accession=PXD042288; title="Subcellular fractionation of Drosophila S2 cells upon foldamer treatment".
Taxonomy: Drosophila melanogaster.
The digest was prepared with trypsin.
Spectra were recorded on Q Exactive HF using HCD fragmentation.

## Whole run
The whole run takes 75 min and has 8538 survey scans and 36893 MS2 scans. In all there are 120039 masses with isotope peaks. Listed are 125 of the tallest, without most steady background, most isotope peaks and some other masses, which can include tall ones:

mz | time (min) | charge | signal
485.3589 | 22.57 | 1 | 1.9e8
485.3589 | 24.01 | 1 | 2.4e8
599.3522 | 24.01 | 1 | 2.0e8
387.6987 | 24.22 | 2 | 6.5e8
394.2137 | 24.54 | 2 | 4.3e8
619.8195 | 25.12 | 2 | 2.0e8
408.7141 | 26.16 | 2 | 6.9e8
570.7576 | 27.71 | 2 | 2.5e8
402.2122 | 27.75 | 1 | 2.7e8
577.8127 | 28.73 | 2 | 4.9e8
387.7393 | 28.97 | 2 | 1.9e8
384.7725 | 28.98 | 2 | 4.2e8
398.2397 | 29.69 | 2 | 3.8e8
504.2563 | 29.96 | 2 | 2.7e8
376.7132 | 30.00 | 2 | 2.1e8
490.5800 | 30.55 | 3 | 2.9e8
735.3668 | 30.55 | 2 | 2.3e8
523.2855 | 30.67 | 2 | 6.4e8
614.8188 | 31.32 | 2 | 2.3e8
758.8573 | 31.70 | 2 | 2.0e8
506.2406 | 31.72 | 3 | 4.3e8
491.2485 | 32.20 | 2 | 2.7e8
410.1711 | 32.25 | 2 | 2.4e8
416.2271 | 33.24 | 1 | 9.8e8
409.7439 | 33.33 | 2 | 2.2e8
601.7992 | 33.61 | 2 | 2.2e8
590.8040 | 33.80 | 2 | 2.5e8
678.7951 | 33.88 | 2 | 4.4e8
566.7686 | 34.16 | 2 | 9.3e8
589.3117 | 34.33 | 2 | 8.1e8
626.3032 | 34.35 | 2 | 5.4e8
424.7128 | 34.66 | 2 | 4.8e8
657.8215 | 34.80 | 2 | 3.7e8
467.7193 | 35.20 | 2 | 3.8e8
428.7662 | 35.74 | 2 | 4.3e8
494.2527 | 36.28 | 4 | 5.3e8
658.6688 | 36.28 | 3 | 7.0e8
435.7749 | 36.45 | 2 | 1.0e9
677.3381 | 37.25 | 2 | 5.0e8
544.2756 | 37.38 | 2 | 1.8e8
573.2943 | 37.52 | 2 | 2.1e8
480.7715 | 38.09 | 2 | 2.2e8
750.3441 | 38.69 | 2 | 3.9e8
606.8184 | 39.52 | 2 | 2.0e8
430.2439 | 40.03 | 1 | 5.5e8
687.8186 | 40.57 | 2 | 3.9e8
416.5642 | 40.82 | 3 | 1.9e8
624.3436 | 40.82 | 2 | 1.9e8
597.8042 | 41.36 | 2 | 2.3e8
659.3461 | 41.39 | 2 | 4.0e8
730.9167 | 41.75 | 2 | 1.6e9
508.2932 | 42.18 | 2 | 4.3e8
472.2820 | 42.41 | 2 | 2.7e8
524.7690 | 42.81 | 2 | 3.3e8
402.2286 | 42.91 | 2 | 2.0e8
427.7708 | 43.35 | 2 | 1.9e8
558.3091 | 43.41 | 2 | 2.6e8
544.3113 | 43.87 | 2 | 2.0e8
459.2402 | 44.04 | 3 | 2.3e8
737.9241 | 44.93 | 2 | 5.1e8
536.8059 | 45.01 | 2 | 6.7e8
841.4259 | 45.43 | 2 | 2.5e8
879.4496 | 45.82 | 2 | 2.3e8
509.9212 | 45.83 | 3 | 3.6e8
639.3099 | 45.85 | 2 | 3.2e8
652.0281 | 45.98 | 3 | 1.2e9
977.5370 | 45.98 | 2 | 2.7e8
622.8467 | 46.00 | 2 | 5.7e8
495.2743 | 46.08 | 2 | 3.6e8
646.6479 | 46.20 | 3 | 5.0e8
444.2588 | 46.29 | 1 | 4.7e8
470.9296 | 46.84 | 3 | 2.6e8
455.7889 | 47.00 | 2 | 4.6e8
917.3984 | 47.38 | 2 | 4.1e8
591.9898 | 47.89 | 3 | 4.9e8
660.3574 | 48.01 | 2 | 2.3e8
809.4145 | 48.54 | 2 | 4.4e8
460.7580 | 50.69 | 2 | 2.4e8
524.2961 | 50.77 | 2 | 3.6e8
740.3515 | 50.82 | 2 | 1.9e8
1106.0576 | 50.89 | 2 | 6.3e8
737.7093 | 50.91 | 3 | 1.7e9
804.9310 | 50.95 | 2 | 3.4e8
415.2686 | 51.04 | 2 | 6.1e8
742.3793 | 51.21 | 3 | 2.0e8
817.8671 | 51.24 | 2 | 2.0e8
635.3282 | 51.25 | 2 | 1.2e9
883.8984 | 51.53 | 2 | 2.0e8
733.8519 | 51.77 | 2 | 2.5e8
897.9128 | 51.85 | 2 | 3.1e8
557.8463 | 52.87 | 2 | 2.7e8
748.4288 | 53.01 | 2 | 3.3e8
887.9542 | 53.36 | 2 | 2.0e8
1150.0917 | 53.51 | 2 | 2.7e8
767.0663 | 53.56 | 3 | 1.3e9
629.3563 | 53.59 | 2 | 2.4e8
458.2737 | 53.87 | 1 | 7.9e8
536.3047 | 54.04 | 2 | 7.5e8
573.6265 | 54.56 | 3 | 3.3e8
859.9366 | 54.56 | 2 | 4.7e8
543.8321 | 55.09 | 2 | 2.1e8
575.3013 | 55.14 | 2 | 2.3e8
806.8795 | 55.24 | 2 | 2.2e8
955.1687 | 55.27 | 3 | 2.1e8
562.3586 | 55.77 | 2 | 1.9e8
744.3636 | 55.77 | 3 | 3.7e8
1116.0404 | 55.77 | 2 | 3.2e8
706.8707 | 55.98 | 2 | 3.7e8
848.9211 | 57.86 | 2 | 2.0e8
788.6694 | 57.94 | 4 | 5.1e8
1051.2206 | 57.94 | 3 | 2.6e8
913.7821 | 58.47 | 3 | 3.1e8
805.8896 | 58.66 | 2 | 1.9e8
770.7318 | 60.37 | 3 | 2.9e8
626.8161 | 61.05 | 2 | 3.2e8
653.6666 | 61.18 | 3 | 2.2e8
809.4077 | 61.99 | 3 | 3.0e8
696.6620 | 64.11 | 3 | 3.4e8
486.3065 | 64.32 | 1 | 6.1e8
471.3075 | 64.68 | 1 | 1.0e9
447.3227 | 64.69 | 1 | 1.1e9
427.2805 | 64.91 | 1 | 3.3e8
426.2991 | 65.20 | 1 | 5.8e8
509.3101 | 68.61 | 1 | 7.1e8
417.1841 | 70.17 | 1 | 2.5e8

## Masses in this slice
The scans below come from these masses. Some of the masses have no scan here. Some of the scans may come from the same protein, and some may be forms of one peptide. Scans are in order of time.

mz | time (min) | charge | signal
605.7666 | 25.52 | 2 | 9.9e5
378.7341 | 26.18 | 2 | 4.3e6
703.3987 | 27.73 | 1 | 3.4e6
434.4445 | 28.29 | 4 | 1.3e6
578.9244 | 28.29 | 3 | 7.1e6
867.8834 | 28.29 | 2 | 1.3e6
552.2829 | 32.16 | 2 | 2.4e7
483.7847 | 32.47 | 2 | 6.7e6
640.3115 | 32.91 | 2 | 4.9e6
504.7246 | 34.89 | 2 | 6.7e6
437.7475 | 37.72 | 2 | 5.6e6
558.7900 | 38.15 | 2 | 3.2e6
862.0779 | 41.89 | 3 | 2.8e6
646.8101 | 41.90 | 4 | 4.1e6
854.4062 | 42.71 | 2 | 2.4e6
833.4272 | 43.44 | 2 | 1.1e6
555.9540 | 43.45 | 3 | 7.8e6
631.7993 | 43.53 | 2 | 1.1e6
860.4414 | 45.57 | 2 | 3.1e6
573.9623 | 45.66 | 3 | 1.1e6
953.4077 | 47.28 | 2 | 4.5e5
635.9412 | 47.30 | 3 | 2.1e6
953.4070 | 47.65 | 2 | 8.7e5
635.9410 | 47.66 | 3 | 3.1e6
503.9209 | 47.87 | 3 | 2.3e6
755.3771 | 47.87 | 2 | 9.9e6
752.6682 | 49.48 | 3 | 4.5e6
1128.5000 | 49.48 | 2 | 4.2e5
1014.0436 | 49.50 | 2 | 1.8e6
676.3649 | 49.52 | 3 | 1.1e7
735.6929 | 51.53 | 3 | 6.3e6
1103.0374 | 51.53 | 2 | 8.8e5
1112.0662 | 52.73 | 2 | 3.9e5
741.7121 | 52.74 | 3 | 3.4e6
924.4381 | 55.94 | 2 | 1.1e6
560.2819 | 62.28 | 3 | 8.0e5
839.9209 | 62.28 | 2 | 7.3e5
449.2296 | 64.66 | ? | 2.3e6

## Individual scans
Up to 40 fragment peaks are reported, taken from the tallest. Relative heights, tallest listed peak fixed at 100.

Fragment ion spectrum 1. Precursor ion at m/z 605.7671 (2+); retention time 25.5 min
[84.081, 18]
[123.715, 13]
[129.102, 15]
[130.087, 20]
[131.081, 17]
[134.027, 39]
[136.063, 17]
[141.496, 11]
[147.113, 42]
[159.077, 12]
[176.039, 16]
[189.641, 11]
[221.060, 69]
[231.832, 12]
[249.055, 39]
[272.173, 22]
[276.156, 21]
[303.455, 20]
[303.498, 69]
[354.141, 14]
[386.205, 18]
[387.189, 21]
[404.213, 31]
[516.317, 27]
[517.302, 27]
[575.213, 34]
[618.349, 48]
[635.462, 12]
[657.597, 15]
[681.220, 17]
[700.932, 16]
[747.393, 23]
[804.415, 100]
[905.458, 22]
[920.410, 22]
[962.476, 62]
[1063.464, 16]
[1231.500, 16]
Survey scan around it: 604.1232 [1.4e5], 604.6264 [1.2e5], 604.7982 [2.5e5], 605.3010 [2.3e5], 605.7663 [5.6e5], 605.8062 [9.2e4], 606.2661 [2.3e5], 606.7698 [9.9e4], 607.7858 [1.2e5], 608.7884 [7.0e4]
Peptide call: C[+58.0055]SGTGETIQEK, 0.90
Ion assignments: {"84.081": "imm(K-NH3)", "129.102": "y1-H2O+", "130.087": "y1-NH3+", "131.081": "int. GT-CO", "134.027": "a1+", "147.113": "y1+", "159.077": "int. GT", "221.060": "a2+", "249.055": "b2+", "276.156": "y2+", "386.205": "y3-H2O+", "387.189": "y3-NH3+", "404.213": "y3+", "517.302": "y4+", "618.349": "y5+", "747.393": "y6+", "804.415": "y7+", "905.458": "y8+", "962.476": "y9+"}

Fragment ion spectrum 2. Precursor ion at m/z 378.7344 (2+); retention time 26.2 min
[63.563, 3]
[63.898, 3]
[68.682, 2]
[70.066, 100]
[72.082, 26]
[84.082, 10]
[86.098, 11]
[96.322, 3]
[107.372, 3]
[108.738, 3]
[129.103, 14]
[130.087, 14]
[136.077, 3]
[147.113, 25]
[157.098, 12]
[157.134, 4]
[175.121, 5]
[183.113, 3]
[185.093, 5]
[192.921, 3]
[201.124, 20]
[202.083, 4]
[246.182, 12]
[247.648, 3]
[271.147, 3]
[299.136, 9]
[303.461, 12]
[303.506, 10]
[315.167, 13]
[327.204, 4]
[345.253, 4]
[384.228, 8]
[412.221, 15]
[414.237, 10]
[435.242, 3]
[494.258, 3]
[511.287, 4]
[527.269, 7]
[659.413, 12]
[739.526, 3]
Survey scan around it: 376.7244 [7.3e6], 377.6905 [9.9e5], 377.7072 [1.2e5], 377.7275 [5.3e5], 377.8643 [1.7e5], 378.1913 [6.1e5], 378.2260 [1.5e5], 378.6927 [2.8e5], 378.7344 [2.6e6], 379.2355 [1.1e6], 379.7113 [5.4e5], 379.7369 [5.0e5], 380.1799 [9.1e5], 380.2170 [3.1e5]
Peptide call: PSNIVVK, 0.99
Ion assignments: {"70.066": "imm(P)", "72.082": "imm(V)", "84.082": "imm(K-NH3)", "86.098": "imm(L/I)", "129.103": "y1-H2O+", "130.087": "y1-NH3+", "147.113": "y1+", "157.098": "a2+", "185.093": "b2+", "202.083": "int. SN", "246.182": "y2+", "299.136": "b3+", "315.167": "int. SNI", "327.204": "int. NIV", "345.253": "y3+", "384.228": "a4+", "412.221": "b4+", "414.237": "int. SNIV", "494.258": "b5-NH3+", "511.287": "b5+", "659.413": "y6+"}

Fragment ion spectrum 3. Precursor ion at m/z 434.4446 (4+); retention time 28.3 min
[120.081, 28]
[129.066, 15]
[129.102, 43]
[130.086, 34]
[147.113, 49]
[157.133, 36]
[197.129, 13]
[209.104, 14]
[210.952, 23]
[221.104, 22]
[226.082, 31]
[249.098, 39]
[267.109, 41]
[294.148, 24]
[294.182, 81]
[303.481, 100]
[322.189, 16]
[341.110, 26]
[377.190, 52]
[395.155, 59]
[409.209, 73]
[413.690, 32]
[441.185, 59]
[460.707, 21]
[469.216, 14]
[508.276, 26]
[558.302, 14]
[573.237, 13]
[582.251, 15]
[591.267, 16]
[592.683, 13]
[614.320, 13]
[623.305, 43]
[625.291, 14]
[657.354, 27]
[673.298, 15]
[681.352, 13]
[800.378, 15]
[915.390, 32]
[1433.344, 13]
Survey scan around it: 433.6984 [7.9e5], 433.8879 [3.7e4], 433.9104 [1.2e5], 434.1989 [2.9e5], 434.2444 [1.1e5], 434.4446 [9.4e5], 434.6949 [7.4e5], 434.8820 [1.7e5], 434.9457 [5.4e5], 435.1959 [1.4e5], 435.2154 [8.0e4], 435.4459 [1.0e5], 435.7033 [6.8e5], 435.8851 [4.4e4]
Peptide call: EHSTFAHAGQDLM(ox)M(ox)K, 0.90
Ion assignments: {"120.081": "imm(F)", "129.102": "y1-H2O+", "130.086": "y1-NH3+", "147.113": "y1+", "249.098": "b2-H2O+", "267.109": "b2+", "294.148": "y2+", "441.185": "y3+", "460.707": "b9-H2O++", "582.251": "b11-H2O++", "673.298": "b6+"}

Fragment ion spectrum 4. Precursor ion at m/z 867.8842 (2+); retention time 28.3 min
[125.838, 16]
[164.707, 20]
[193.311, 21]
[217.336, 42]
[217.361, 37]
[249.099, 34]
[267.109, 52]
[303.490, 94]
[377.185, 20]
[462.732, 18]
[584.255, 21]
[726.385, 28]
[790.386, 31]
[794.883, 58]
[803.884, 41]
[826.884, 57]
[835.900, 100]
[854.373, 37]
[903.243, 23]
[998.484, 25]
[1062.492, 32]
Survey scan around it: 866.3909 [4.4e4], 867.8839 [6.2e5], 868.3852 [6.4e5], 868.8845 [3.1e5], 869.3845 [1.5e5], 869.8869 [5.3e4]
Peptide call: EHSTFAHAGQDLM(ox)M(ox)K, 0.60
Ion assignments: {"249.099": "b2-H2O+", "267.109": "b2+", "377.185": "y3-CH4SO+", "584.255": "b5-H2O+", "854.373": "y7+", "1062.492": "y9+"}

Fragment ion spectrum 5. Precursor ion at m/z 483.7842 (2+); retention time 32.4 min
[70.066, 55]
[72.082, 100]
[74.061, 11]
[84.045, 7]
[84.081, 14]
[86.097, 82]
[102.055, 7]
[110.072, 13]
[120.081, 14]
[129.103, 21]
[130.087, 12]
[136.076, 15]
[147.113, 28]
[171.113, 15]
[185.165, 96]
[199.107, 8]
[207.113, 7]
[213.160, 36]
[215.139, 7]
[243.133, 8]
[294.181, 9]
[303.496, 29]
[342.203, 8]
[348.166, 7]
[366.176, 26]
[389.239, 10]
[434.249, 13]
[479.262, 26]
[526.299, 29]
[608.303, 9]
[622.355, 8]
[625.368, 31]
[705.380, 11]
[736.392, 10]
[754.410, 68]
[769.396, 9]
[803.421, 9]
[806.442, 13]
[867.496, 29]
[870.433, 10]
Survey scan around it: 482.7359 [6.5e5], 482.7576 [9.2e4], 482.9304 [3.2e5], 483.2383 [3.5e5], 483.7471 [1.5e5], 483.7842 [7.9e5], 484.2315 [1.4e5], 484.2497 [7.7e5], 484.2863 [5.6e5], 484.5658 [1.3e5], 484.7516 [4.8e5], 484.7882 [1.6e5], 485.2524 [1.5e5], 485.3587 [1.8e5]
Peptide call: VLEVHIEK, 0.99
Ion assignments: {"72.082": "imm(V)", "84.045": "imm(E-H2O)", "84.081": "imm(K-NH3)", "86.097": "imm(L/I)", "102.055": "imm(E)", "110.072": "imm(H)", "129.103": "y1-H2O+", "130.087": "y1-NH3+", "147.113": "y1+", "185.165": "a2+", "213.160": "b2+", "215.139": "int. LE-CO", "243.133": "int. LE", "342.203": "b3+", "348.166": "int. EVH-H2O", "366.176": "int. EVH", "389.239": "y3+", "434.249": "y7++", "479.262": "int. LEVH", "526.299": "y4+", "625.368": "y5+", "754.410": "y6+", "867.496": "y7+"}

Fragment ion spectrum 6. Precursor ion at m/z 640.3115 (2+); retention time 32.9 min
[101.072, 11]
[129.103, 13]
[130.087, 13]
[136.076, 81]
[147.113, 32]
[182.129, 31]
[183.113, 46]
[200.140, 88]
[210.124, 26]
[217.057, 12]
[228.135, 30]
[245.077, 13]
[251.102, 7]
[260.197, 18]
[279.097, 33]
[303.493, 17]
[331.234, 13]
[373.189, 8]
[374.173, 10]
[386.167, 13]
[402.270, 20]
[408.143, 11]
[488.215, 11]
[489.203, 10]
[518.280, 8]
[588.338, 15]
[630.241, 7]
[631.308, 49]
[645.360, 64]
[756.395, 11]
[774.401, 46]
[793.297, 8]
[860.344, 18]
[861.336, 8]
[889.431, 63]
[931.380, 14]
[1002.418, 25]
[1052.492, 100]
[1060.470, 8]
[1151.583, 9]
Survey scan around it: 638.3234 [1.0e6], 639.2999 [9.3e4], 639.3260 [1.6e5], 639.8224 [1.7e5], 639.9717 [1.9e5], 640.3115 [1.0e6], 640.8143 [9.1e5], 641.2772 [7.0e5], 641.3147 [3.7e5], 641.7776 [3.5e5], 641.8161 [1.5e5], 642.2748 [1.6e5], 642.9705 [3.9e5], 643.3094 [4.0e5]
Peptide call: QVYDEGGEAAIK, 0.99
Ion assignments: {"101.072": "a1+", "129.103": "y1-H2O+", "130.087": "y1-NH3+", "136.076": "imm(Y)", "147.113": "y1+", "200.140": "a2+", "210.124": "b2-H2O+", "228.135": "b2+", "245.077": "int. DE", "251.102": "int. YD-CO", "260.197": "y2+", "279.097": "int. YD", "331.234": "y3+", "373.189": "b3-H2O+", "374.173": "b3-NH3+", "402.270": "y4+", "408.143": "int. YDE", "488.215": "b4-H2O+", "489.203": "b4-NH3+", "588.338": "y6+", "631.308": "precursor-H2O++", "645.360": "y7+", "756.395": "y8-H2O+", "774.401": "y8+", "860.344": "b8-H2O+", "861.336": "b8-NH3+", "889.431": "y9+", "931.380": "b9-H2O+", "1002.418": "b10-H2O+", "1052.492": "y10+"}

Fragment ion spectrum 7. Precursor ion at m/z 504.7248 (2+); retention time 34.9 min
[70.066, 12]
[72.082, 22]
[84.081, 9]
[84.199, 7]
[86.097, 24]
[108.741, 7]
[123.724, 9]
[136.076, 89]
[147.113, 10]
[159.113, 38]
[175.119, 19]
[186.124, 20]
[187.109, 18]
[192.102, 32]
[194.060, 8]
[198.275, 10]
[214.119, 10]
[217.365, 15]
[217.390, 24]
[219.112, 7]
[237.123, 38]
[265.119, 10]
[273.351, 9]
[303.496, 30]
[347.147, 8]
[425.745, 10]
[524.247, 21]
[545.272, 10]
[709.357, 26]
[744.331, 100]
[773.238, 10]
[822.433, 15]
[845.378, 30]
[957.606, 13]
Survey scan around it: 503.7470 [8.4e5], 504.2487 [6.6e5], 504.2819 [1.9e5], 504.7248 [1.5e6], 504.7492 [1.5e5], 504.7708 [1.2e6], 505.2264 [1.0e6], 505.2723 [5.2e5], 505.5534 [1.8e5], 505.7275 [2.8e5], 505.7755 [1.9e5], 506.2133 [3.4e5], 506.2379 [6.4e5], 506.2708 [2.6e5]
Peptide call: YTGYSFDR, 0.98
Ion assignments: {"136.076": "imm(Y)", "175.119": "y1+", "237.123": "a2+", "265.119": "b2+", "524.247": "y4+", "744.331": "y6+", "845.378": "y7+"}

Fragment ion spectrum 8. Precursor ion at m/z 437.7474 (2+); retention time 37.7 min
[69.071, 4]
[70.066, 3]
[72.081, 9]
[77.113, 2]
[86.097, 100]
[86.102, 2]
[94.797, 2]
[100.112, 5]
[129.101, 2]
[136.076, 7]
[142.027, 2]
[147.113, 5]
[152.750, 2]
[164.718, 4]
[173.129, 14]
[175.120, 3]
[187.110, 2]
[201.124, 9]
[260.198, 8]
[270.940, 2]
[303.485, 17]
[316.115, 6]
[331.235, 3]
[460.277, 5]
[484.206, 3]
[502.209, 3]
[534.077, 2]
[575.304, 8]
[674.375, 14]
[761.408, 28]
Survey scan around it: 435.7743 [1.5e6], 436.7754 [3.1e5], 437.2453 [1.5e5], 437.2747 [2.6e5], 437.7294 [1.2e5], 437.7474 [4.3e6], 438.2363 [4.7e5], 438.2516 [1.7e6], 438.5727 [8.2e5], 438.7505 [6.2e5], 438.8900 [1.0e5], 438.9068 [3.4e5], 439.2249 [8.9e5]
Peptide call: ISVDEALK, 0.99
Ion assignments: {"72.081": "imm(V)", "86.097": "imm(L/I)", "129.101": "y1-H2O+", "147.113": "y1+", "173.129": "a2+", "187.110": "int. SV", "201.124": "b2+", "260.198": "y2+", "316.115": "int. DEA", "331.235": "y3+", "460.277": "y4+", "575.304": "y5+", "674.375": "y6+", "761.408": "y7+"}

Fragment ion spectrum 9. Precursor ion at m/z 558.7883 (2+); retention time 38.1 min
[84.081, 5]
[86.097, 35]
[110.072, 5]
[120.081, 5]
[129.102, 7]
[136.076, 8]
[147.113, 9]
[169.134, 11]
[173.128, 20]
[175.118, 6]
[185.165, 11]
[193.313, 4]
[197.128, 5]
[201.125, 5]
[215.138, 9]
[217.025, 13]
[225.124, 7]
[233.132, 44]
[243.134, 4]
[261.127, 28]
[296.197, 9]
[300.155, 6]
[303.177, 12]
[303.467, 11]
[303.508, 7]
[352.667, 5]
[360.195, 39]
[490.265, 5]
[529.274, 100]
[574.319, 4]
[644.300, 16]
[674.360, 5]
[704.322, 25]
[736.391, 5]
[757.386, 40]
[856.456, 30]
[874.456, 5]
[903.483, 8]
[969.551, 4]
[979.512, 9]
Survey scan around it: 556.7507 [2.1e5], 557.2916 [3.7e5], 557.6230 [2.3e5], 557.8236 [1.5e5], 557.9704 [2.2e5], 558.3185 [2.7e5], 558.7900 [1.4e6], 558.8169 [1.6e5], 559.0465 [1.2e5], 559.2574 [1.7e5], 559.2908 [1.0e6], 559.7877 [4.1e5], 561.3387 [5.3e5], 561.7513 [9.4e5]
Peptide call: M(ox)LVIDPEQR, 0.99
Ion assignments: {"86.097": "imm(L/I)", "175.118": "y1+", "197.128": "b2-CH4SO+", "233.132": "a2+", "261.127": "b2+", "296.197": "b3-CH4SO+", "303.177": "y2+", "360.195": "b3+", "529.274": "y4+", "644.300": "y5+", "757.386": "y6+", "856.456": "y7+"}

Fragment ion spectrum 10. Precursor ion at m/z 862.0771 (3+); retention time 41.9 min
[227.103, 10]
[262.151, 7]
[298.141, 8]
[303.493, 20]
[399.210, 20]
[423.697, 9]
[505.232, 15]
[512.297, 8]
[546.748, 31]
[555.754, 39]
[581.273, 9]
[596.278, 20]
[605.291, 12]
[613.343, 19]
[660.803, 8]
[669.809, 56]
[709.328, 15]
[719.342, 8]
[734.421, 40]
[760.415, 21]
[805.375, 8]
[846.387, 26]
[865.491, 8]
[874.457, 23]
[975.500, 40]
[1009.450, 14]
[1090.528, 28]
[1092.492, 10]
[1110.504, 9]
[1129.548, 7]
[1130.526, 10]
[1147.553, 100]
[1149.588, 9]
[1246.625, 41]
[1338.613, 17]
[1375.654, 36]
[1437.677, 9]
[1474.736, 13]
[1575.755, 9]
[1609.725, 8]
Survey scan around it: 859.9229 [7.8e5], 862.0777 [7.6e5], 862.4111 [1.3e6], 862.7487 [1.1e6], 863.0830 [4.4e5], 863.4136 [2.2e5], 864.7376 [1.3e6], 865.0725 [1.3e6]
Peptide call: (ac)-TTAQHQHYTVEVGDTNFTIHSR, 0.99
Ion assignments: {"227.103": "b2-H2O+", "262.151": "y2+", "298.141": "b3-H2O+", "399.210": "y3+", "423.697": "b7++", "505.232": "b8++", "512.297": "y4+", "546.748": "b9-H2O++", "555.754": "b9++", "581.273": "b5+", "596.278": "b10-H2O++", "605.291": "b10++", "613.343": "y5+", "660.803": "b11-H2O++", "669.809": "b11++", "709.328": "b6+", "719.342": "b12++", "760.415": "y6+", "805.375": "b14++", "846.387": "b7+", "874.457": "y7+", "975.500": "y8+", "1009.450": "b8+", "1090.528": "y9+", "1092.492": "b9-H2O+", "1110.504": "b9+", "1129.548": "y10-H2O+", "1130.526": "y10-NH3+", "1147.553": "y10+", "1246.625": "y11+", "1338.613": "b11+", "1375.654": "y12+", "1437.677": "b12+", "1474.736": "y13+", "1609.725": "b14+"}

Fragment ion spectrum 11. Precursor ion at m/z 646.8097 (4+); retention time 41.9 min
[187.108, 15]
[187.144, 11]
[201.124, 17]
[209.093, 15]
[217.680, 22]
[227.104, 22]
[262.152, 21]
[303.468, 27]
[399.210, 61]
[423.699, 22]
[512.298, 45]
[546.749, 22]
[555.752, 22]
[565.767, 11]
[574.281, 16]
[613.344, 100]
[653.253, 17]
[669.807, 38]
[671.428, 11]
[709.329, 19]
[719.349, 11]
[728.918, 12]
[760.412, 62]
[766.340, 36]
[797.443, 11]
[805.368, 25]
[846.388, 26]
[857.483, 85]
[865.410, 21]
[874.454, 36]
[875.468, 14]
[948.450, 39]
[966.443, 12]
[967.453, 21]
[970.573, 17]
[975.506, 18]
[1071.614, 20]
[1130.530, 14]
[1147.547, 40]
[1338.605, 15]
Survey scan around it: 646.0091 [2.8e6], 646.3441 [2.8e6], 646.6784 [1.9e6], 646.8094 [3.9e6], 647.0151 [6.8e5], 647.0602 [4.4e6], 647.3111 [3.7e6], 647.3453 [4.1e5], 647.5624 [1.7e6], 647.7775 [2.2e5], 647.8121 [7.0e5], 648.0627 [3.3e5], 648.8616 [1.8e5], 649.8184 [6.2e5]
Same neutral mass as scan 10, in a different charge state and at about the same time. The peaks in common include that scan's y2+, y3+, y4+, y5+, y6+, y7+, y8+ and y10+.
Peptide call: (ac)-TTAQHQHYTVEVGDTNFTIHSR, 0.99
Ion assignments: {"201.124": "int. TV", "227.104": "b2-H2O+", "262.152": "y2+", "399.210": "y3+", "423.699": "b7++", "512.298": "y4+", "546.749": "b9-H2O++", "555.752": "b9++", "565.767": "y10-NH3++", "574.281": "y10++", "613.344": "y5+", "669.807": "b11++", "709.329": "b6+", "719.349": "b12++", "760.412": "y6+", "805.368": "b14++", "846.388": "b7+", "874.454": "y7+", "975.506": "y8+", "1130.530": "y10-NH3+", "1147.547": "y10+", "1338.605": "b11+"}

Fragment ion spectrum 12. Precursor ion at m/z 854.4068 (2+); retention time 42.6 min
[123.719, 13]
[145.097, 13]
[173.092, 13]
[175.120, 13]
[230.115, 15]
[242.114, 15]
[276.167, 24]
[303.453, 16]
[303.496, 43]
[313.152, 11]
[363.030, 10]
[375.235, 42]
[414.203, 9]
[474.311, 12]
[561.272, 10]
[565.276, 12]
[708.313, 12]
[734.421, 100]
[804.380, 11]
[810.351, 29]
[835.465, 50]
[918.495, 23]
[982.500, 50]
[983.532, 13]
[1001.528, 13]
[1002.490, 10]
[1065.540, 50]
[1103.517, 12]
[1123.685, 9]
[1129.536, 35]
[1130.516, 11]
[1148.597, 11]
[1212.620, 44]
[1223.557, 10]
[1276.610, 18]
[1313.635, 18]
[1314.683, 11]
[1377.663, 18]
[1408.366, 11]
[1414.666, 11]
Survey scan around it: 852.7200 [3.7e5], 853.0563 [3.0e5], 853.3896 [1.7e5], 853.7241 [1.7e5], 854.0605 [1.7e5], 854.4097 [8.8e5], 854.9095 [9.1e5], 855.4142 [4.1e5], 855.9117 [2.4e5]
Peptide call: TAGTTFM(ox)M(ox)TPYVVTR, 0.99
Ion assignments: {"145.097": "a2+", "173.092": "b2+", "175.120": "y1+", "230.115": "b3+", "276.167": "y2+", "313.152": "b4-H2O+", "375.235": "y3+", "414.203": "b5-H2O+", "474.311": "y4+", "561.272": "b6-H2O+", "565.276": "y9++", "708.313": "b7-H2O+", "734.421": "y6+", "835.465": "y7+", "982.500": "y8+", "1065.540": "y9-CH4SO+", "1129.536": "y9+", "1276.610": "y10+", "1377.663": "y11+"}

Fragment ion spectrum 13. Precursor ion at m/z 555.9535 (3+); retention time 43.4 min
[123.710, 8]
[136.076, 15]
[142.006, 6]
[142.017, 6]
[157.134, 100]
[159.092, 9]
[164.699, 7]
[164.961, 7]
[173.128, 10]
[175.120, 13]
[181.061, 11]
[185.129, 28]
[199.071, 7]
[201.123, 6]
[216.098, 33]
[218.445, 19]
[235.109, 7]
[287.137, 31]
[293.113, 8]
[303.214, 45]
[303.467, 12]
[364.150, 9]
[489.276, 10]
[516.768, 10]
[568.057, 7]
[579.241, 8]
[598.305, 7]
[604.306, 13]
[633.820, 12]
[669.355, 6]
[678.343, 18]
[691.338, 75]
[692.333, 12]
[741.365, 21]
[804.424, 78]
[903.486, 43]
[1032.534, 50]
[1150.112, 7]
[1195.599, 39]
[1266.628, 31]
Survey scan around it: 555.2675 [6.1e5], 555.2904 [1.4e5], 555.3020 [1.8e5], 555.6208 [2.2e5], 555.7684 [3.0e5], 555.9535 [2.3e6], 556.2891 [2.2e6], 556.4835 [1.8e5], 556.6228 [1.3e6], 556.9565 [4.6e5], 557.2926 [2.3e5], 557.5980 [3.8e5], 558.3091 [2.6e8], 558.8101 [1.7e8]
Peptide call: AISQAYEVLSDADKR, 0.99
Ion assignments: {"136.076": "imm(Y)", "157.134": "a2+", "173.128": "int. IS-CO", "175.120": "y1+", "185.129": "b2+", "201.123": "int. IS", "216.098": "int. SQ", "235.109": "int. AY", "287.137": "int. SQA", "293.113": "int. YE", "303.214": "y2+", "364.150": "int. AYE", "489.276": "y4+", "516.768": "y9++", "598.305": "y10++", "604.306": "y5+", "633.820": "y11++", "691.338": "y6+", "741.365": "y13++", "804.424": "y7+", "903.486": "y8+", "1032.534": "y9+", "1195.599": "y10+", "1266.628": "y11+"}

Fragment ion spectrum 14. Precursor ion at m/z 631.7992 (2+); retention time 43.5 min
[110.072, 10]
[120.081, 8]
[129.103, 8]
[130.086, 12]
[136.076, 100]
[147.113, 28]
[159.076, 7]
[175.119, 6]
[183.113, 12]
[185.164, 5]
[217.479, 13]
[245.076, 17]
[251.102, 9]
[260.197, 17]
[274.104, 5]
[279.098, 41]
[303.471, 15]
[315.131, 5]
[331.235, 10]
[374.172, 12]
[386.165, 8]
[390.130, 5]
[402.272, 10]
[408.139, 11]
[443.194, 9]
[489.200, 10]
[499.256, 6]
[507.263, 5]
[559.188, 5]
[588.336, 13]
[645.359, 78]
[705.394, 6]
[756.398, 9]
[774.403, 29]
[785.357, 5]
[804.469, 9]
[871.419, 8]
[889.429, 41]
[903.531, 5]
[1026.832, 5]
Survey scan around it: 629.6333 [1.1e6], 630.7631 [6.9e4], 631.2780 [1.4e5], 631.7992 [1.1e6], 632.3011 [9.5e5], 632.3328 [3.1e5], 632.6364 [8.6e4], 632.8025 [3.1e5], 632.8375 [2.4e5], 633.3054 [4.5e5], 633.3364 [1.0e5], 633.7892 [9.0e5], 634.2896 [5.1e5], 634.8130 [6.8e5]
Relative to scan 6, this peptide measures about 17.02 Da lighter. Shared peaks include that scan's y1+, y2+, y3+, y4+, y6+, y7+, y8+ and y9+.
Peptide call: (pyro)-QVYDEGGEAAIK, 0.99
Ion assignments: {"129.103": "y1-H2O+", "130.086": "y1-NH3+", "136.076": "imm(Y)", "147.113": "y1+", "183.113": "a2+", "245.076": "int. DE", "251.102": "int. YD-CO", "260.197": "y2+", "279.098": "int. YD", "315.131": "int. GGEA", "331.235": "y3+", "374.172": "b3+", "390.130": "int. YDE-H2O", "402.272": "y4+", "408.139": "int. YDE", "489.200": "b4+", "588.336": "y6+", "645.359": "y7+", "774.403": "y8+", "871.419": "y9-H2O+", "889.429": "y9+"}

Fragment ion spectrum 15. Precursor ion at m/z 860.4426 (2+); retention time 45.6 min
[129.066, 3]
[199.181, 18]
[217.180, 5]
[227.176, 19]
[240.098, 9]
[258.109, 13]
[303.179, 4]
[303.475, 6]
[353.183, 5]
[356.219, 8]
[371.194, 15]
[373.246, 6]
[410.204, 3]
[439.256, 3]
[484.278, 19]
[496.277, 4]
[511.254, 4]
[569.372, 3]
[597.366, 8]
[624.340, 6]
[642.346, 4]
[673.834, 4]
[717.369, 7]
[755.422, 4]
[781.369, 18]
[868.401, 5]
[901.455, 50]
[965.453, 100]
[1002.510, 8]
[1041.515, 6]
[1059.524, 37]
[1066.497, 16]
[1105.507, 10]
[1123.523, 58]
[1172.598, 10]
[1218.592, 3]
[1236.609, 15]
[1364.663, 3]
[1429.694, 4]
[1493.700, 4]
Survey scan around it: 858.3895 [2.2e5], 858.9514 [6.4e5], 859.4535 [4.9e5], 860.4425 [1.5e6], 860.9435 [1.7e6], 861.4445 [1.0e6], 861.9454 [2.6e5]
Peptide call: IIEQLGTPSPSFM(ox)QR, 0.99
Ion assignments: {"199.181": "a2+", "227.176": "b2+", "240.098": "int. EQ-H2O", "258.109": "int. EQ", "303.179": "y2+", "353.183": "int. IEQ-H2O", "356.219": "b3+", "371.194": "int. IEQ", "484.278": "b4+", "569.372": "a5+", "597.366": "b5+", "673.834": "y12-H2O++", "717.369": "y6-CH4SO+", "781.369": "y6+", "868.401": "y7+", "901.455": "y8-CH4SO+", "965.453": "y8+", "1002.510": "y9-CH4SO+", "1059.524": "y10-CH4SO+", "1066.497": "y9+", "1105.507": "y10-H2O+", "1123.523": "y10+", "1218.592": "y11-H2O+", "1236.609": "y11+", "1364.663": "y12+", "1493.700": "y13+"}

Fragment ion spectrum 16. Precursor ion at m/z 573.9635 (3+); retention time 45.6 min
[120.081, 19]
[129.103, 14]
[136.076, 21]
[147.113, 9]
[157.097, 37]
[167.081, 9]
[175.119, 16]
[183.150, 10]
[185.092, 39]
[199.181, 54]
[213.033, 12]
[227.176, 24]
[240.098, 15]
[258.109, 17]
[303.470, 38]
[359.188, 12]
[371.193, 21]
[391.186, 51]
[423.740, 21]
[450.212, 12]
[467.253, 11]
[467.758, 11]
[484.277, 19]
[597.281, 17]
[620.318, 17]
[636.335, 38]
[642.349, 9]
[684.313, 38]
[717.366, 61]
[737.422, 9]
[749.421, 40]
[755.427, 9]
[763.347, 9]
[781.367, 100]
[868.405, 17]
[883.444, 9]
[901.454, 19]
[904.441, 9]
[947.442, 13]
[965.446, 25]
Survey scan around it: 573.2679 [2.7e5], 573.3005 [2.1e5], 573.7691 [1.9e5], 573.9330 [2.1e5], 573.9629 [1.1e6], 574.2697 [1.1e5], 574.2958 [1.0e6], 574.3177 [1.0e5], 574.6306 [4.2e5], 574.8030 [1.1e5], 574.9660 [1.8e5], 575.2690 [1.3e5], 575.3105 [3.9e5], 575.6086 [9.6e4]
The same neutral mass as scan 15, at another charge and at about the same time. Recurring here: that scan's b2+, b4+, y6+, y7+ and y8+.
Peptide call: IIEQLGTPSPSFM(ox)QR, 0.99
Ion assignments: {"120.081": "imm(F)", "157.097": "int. PS-CO", "167.081": "int. PS-H2O", "175.119": "y1+", "185.092": "int. PS", "199.181": "a2+", "227.176": "b2+", "240.098": "int. EQ-H2O", "258.109": "int. EQ", "359.188": "y6-CH4SO++", "371.193": "int. IEQ", "391.186": "y6++", "450.212": "y3+", "467.253": "b4-NH3+", "484.277": "b4+", "597.281": "y4+", "620.318": "y5-CH4SO+", "684.313": "y5+", "717.366": "y6-CH4SO+", "737.422": "b7-H2O+", "755.427": "b7+", "763.347": "y6-H2O+", "781.367": "y6+", "868.405": "y7+", "901.454": "y8-CH4SO+", "947.442": "y8-H2O+", "965.446": "y8+"}

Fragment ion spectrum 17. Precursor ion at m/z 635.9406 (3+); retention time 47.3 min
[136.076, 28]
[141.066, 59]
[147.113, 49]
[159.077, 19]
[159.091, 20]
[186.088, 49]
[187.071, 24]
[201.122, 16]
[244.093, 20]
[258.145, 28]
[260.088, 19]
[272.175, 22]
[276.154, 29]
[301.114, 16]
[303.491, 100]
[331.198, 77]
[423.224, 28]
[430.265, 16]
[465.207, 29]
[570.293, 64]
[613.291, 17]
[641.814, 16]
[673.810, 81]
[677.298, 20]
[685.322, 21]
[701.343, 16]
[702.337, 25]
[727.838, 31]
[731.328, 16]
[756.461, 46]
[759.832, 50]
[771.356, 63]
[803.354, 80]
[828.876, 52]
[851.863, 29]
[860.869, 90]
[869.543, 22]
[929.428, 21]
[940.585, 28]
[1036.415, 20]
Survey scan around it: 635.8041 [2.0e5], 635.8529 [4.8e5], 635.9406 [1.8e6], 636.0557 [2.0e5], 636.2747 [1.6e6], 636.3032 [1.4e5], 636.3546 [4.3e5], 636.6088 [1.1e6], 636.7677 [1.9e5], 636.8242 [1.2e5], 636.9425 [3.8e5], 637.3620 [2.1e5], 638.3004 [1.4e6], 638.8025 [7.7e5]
Peptide call: GGADSGDFRNPM(ox)DFFEK, 0.99
Ion assignments: {"147.113": "y1+", "159.077": "int. AD-CO", "186.088": "b3+", "187.071": "int. AD", "244.093": "int. GAD", "258.145": "y2-H2O+", "260.088": "int. DSG", "276.154": "y2+", "301.114": "b4+", "423.224": "y3+", "465.207": "y7++", "570.293": "y4+", "641.814": "y10-CH4SO++", "673.810": "y10++", "685.322": "y5+", "727.838": "y12-CH4SO++", "731.328": "y11++", "759.832": "y12++", "771.356": "y13-CH4SO++", "803.354": "y13++", "851.863": "y14-H2O++", "860.869": "y14++"}

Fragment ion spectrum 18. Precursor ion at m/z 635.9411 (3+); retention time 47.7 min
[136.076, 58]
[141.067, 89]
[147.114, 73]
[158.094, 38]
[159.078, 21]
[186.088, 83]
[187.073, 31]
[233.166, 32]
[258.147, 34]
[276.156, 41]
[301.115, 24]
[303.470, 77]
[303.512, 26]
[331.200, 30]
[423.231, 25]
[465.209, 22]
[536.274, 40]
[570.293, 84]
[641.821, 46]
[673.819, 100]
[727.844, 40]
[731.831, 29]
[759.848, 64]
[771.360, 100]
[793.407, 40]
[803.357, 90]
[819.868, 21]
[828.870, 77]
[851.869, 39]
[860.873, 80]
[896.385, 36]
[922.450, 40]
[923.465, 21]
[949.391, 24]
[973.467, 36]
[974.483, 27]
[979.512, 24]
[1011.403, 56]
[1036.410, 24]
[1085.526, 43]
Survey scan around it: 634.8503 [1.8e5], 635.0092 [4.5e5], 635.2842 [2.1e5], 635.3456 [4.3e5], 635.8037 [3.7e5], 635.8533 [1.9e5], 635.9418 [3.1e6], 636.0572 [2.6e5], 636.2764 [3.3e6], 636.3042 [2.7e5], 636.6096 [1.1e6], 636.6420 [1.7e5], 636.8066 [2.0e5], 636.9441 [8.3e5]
Same precursor as scan 17 and at about the same time. Recurring here: scan 17's y2+, y3+, y4+, y7++, y10++, y12++, y13++ and y14++.
Peptide call: GGADSGDFRNPM(ox)DFFEK, 0.99
Ion assignments: {"147.114": "y1+", "158.094": "a3+", "159.078": "int. AD-CO", "186.088": "b3+", "187.073": "int. AD", "258.147": "y2-H2O+", "276.156": "y2+", "301.115": "b4+", "423.231": "y3+", "465.209": "y7++", "570.293": "y4+", "641.821": "y10-CH4SO++", "673.819": "y10++", "727.844": "y12-CH4SO++", "759.848": "y12++", "771.360": "y13-CH4SO++", "803.357": "y13++", "828.870": "y14-CH4SO++", "851.869": "y14-H2O++", "860.873": "y14++", "896.385": "y15++"}

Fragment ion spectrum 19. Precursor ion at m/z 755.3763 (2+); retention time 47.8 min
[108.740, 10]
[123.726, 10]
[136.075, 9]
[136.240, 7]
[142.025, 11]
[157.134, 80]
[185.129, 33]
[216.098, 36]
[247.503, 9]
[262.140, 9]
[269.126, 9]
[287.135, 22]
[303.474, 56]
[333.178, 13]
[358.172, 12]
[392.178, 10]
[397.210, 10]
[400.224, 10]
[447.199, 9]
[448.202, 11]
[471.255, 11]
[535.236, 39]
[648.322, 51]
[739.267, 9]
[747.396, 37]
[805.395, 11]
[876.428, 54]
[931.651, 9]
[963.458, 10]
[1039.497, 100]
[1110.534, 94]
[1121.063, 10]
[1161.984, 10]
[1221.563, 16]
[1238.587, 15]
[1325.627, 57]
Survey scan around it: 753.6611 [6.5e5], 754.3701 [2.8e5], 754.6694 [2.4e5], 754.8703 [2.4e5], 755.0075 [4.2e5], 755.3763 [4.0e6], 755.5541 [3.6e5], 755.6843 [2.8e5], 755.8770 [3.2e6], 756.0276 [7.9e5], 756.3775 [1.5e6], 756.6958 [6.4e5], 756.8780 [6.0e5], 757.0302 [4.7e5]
Compared with scan 13, this peptide measures about 156.10 Da lighter. Shared peaks include scan 13's b2+. Shifted by that mass: that scan's y4+ to 333.178 (y3+ here), y5+ to 448.202 (y4+ here), y6+ to 535.236 (y5+ here), y7+ to 648.322 (y6+ here), y8+ to 747.396 (y7+ here).
Peptide call: AISQAYEVLSDADK, 0.99
Ion assignments: {"136.075": "imm(Y)", "157.134": "a2+", "185.129": "b2+", "216.098": "int. SQ", "262.140": "y2+", "269.126": "int. SQA-H2O", "287.135": "int. SQA", "333.178": "y3+", "400.224": "b4+", "448.202": "y4+", "471.255": "b5+", "535.236": "y5+", "648.322": "y6+", "747.396": "y7+", "876.428": "y8+", "1039.497": "y9+", "1110.534": "y10+", "1221.563": "y11-NH3+", "1238.587": "y11+", "1325.627": "y12+"}

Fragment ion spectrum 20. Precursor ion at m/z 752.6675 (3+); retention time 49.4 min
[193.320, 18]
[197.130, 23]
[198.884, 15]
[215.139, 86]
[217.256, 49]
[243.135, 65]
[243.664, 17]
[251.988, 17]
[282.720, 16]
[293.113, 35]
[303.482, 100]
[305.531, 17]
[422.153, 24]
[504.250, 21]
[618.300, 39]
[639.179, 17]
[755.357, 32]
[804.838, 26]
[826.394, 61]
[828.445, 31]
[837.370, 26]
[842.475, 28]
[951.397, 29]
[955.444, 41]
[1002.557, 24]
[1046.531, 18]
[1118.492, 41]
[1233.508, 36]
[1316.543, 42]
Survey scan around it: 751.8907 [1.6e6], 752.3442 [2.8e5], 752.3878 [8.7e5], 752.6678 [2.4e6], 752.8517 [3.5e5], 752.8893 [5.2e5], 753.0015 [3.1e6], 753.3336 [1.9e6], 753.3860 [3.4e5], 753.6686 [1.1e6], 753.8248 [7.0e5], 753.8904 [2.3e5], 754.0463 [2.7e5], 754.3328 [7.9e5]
Peptide call: ELIYEEVM(ox)DYEAHNTNNR, 0.99
Ion assignments: {"215.139": "a2+", "243.135": "b2+", "293.113": "int. YE", "504.250": "y4+", "618.300": "y5+", "755.357": "y6+", "804.838": "y13++", "826.394": "y7+", "955.444": "y8+", "1118.492": "y9+", "1233.508": "y10+"}

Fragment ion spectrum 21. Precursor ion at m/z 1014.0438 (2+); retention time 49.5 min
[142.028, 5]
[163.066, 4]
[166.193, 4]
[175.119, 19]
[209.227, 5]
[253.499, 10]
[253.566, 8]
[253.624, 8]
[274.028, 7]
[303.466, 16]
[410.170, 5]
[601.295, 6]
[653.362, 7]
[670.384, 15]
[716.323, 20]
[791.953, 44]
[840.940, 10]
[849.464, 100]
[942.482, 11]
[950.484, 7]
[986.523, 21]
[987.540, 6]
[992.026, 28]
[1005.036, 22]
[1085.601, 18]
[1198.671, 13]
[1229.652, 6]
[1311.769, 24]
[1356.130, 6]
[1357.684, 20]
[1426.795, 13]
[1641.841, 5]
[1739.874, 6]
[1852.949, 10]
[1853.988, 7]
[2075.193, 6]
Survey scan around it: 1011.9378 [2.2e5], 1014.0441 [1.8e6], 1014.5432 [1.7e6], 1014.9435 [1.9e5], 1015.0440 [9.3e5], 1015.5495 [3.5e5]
Peptide call: TLDDRDLIVSTQPGEVIR, 0.99
Ion assignments: {"175.119": "y1+", "601.295": "b5+", "653.362": "y6-NH3+", "670.384": "y6+", "716.323": "b6+", "791.953": "y14++", "840.940": "y15-NH3++", "849.464": "y15++", "942.482": "b8+", "986.523": "y9+", "1005.036": "precursor-H2O++", "1085.601": "y10+", "1198.671": "y11+", "1229.652": "b11+", "1311.769": "y12+", "1357.684": "b12+", "1426.795": "y13+", "1739.874": "b16+", "1852.949": "b17+"}

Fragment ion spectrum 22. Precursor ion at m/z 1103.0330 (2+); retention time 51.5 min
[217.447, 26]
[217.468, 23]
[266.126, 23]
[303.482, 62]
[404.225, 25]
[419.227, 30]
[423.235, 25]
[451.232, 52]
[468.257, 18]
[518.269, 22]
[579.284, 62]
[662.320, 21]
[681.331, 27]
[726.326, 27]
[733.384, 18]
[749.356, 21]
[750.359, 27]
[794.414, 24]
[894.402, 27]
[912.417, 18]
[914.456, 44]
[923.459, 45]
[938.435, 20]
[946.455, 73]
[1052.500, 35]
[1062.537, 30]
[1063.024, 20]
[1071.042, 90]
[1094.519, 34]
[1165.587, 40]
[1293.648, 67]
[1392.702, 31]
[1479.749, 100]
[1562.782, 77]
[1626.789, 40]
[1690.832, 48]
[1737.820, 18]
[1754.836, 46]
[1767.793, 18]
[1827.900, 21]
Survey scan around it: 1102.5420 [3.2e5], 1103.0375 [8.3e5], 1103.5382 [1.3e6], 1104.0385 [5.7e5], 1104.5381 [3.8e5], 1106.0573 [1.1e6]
Peptide call: DVVHQM(ox)SVQLEELYNGATR, 0.99
Ion assignments: {"266.126": "int. HQ", "404.225": "y4+", "423.235": "a4+", "451.232": "b4+", "518.269": "y5+", "579.284": "b5+", "681.331": "y6+", "726.326": "b6+", "749.356": "b7-CH4SO+", "794.414": "y7+", "894.402": "b8-H2O+", "912.417": "b8+", "914.456": "y16-CH4SO++", "923.459": "y8+", "946.455": "y16++", "1052.500": "y9+", "1071.042": "precursor-CH4SO++", "1094.519": "precursor-NH3++", "1165.587": "y10+", "1293.648": "y11+", "1392.702": "y12+", "1479.749": "y13+", "1562.782": "y14-CH4SO+", "1626.789": "y14+", "1690.832": "y15-CH4SO+", "1737.820": "y15-NH3+", "1754.836": "y15+", "1827.900": "y16-CH4SO+"}

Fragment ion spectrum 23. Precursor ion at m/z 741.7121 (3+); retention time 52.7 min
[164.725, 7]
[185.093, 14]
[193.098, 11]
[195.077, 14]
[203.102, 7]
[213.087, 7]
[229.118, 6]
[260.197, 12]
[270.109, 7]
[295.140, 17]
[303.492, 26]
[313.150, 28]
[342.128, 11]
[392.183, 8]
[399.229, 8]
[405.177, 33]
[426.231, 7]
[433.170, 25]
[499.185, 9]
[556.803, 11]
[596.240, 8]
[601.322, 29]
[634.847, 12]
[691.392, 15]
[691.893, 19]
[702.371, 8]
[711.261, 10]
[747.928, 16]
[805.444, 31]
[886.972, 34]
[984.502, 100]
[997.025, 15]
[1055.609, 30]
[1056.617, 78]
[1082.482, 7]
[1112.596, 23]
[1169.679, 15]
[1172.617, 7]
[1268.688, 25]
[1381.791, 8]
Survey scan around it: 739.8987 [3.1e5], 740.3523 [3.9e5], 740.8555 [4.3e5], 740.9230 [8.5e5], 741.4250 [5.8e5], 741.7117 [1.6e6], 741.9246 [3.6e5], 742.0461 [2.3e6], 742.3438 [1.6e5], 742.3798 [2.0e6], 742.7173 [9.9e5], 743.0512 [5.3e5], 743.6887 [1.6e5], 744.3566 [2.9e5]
Peptide call: ETGYYDILGVKPNATPDELK, 0.99
Ion assignments: {"203.102": "a2+", "213.087": "b2-H2O+", "229.118": "int. DI", "260.197": "y2+", "270.109": "b3-H2O+", "342.128": "int. PDE", "392.183": "int. YDI", "433.170": "b4-H2O+", "499.185": "int. GYYD", "556.803": "y10++", "596.240": "b5-H2O+", "601.322": "y5+", "634.847": "y12++", "691.392": "y13++", "691.893": "y13++ M+1", "702.371": "y6+", "711.261": "b6-H2O+", "747.928": "y14++", "805.444": "y15++", "886.972": "y16++", "984.502": "y9+", "997.025": "y18++", "1112.596": "y10+", "1268.688": "y12+", "1381.791": "y13+"}

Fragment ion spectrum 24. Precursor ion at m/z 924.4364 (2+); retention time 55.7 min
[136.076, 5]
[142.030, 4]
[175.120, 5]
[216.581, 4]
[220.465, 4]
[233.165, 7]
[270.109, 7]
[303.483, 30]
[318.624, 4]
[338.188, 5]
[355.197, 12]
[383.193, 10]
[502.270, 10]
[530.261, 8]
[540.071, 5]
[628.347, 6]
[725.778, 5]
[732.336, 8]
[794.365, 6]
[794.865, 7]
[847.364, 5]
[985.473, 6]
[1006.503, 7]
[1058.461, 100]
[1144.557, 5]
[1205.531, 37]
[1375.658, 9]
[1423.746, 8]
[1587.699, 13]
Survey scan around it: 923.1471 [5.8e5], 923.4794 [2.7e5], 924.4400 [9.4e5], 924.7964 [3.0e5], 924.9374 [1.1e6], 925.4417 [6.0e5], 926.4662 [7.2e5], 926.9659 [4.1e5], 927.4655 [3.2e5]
Peptide call: LFPDGLFPNDNNQNSR, 0.99
Ion assignments: {"175.120": "y1+", "233.165": "a2+", "270.109": "int. PDG", "383.193": "int. PDGL", "502.270": "a5+", "530.261": "b5+", "732.336": "y6+", "794.365": "y14++", "794.865": "y14++ M+1", "847.364": "y7+", "1058.461": "y9+", "1205.531": "y10+", "1375.658": "y12+", "1587.699": "y14+"}

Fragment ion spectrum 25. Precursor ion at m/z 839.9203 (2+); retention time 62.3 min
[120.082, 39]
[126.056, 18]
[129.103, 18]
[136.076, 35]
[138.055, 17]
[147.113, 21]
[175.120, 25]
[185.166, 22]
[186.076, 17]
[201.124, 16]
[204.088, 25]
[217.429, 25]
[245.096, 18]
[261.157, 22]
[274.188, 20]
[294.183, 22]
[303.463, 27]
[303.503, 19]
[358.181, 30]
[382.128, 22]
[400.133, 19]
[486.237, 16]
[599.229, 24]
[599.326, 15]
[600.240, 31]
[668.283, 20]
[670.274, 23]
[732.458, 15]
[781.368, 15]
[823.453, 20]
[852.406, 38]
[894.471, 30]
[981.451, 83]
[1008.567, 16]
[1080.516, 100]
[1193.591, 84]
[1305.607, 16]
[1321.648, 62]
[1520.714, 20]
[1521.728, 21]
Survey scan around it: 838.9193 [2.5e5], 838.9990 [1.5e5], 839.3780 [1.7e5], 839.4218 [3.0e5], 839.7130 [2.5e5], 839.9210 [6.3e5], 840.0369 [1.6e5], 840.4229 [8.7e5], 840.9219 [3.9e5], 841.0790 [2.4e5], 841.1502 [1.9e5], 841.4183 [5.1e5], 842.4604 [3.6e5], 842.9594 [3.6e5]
Peptide call: M[+15.9949]PLQLVEALC[+58.0055]GFQR, 0.90
Ion assignments: {"120.082": "imm(F)", "175.120": "y1+", "245.096": "b2+", "294.183": "b3-CH4SO+", "358.181": "b3+", "486.237": "b4+", "599.326": "b5+", "668.283": "y5+", "781.368": "y6+", "852.406": "y7+", "981.451": "y8+", "1080.516": "y9+", "1193.591": "y10+", "1321.648": "y11+"}

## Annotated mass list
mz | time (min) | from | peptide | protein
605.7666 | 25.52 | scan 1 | C[+58.0055]SGTGETIQEK | Droj2
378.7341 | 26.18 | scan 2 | PSNIVVK | bsk
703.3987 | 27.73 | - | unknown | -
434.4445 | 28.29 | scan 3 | EHSTFAHAGQDLM(ox)M(ox)K | Droj2
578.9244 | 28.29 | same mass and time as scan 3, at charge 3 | EHSTFAHAGQDLM(ox)M(ox)K | Droj2
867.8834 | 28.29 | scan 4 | EHSTFAHAGQDLM(ox)M(ox)K (uncertain) | Droj2, if the peptide is right
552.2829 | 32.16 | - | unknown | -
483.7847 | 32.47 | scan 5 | VLEVHIEK | Droj2
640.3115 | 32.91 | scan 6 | QVYDEGGEAAIK | Droj2
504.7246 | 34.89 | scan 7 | YTGYSFDR | bsk
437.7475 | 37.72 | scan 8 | ISVDEALK | bsk
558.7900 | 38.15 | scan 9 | M(ox)LVIDPEQR | bsk
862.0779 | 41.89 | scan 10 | (ac)-TTAQHQHYTVEVGDTNFTIHSR | bsk
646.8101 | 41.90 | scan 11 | (ac)-TTAQHQHYTVEVGDTNFTIHSR | bsk
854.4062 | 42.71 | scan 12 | TAGTTFM(ox)M(ox)TPYVVTR | bsk
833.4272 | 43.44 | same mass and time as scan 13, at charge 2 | AISQAYEVLSDADKR | Droj2
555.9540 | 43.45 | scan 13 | AISQAYEVLSDADKR | Droj2
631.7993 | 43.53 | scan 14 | (pyro)-QVYDEGGEAAIK | Droj2
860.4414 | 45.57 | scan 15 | IIEQLGTPSPSFM(ox)QR | bsk
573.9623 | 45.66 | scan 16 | IIEQLGTPSPSFM(ox)QR | bsk
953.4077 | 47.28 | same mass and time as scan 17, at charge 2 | GGADSGDFRNPM(ox)DFFEK | Droj2
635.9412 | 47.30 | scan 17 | GGADSGDFRNPM(ox)DFFEK | Droj2
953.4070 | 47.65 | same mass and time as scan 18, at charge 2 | GGADSGDFRNPM(ox)DFFEK | Droj2
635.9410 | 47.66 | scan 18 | GGADSGDFRNPM(ox)DFFEK | Droj2
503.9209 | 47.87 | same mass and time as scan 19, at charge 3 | AISQAYEVLSDADK | Droj2
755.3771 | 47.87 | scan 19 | AISQAYEVLSDADK | Droj2
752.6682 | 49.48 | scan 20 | ELIYEEVM(ox)DYEAHNTNNR | bsk
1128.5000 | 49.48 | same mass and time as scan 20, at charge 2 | ELIYEEVM(ox)DYEAHNTNNR | bsk
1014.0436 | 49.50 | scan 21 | TLDDRDLIVSTQPGEVIR | Droj2
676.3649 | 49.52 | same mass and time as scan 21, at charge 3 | TLDDRDLIVSTQPGEVIR | Droj2
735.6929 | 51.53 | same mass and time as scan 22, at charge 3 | DVVHQM(ox)SVQLEELYNGATR | Droj2
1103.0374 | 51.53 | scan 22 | DVVHQM(ox)SVQLEELYNGATR | Droj2
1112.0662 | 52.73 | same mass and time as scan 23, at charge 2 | ETGYYDILGVKPNATPDELK | Droj2
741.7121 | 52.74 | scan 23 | ETGYYDILGVKPNATPDELK | Droj2
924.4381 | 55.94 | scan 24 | LFPDGLFPNDNNQNSR | bsk
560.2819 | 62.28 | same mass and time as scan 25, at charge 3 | M[+15.9949]PLQLVEALC[+58.0055]GFQR | Droj2
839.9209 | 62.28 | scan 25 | M[+15.9949]PLQLVEALC[+58.0055]GFQR | Droj2
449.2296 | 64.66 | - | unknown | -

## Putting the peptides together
- Scans 1, 3, 5, 6, 13, 14, 17, 18, 19, 21, 22, 23 and 25: 11 peptides of DnaJ-like-2, isoform A (Droj2, Q9VFV9). These scans cover residues 4-23, 47-73, 75-91, 112-130, 186-196, 213-220, 253-281 and 285-302 of its 403 residues. Scan 4 may belong here too.
- Scans 2, 7, 8, 9, 10, 11, 12, 15, 16, 20 and 24: 9 peptides of Stress-activated protein kinase JNK (bsk, P92208). These scans cover residues 2-23, 152-158, 173-187, 235-249, 264-287, 300-316 and 353-370 of its 372 residues.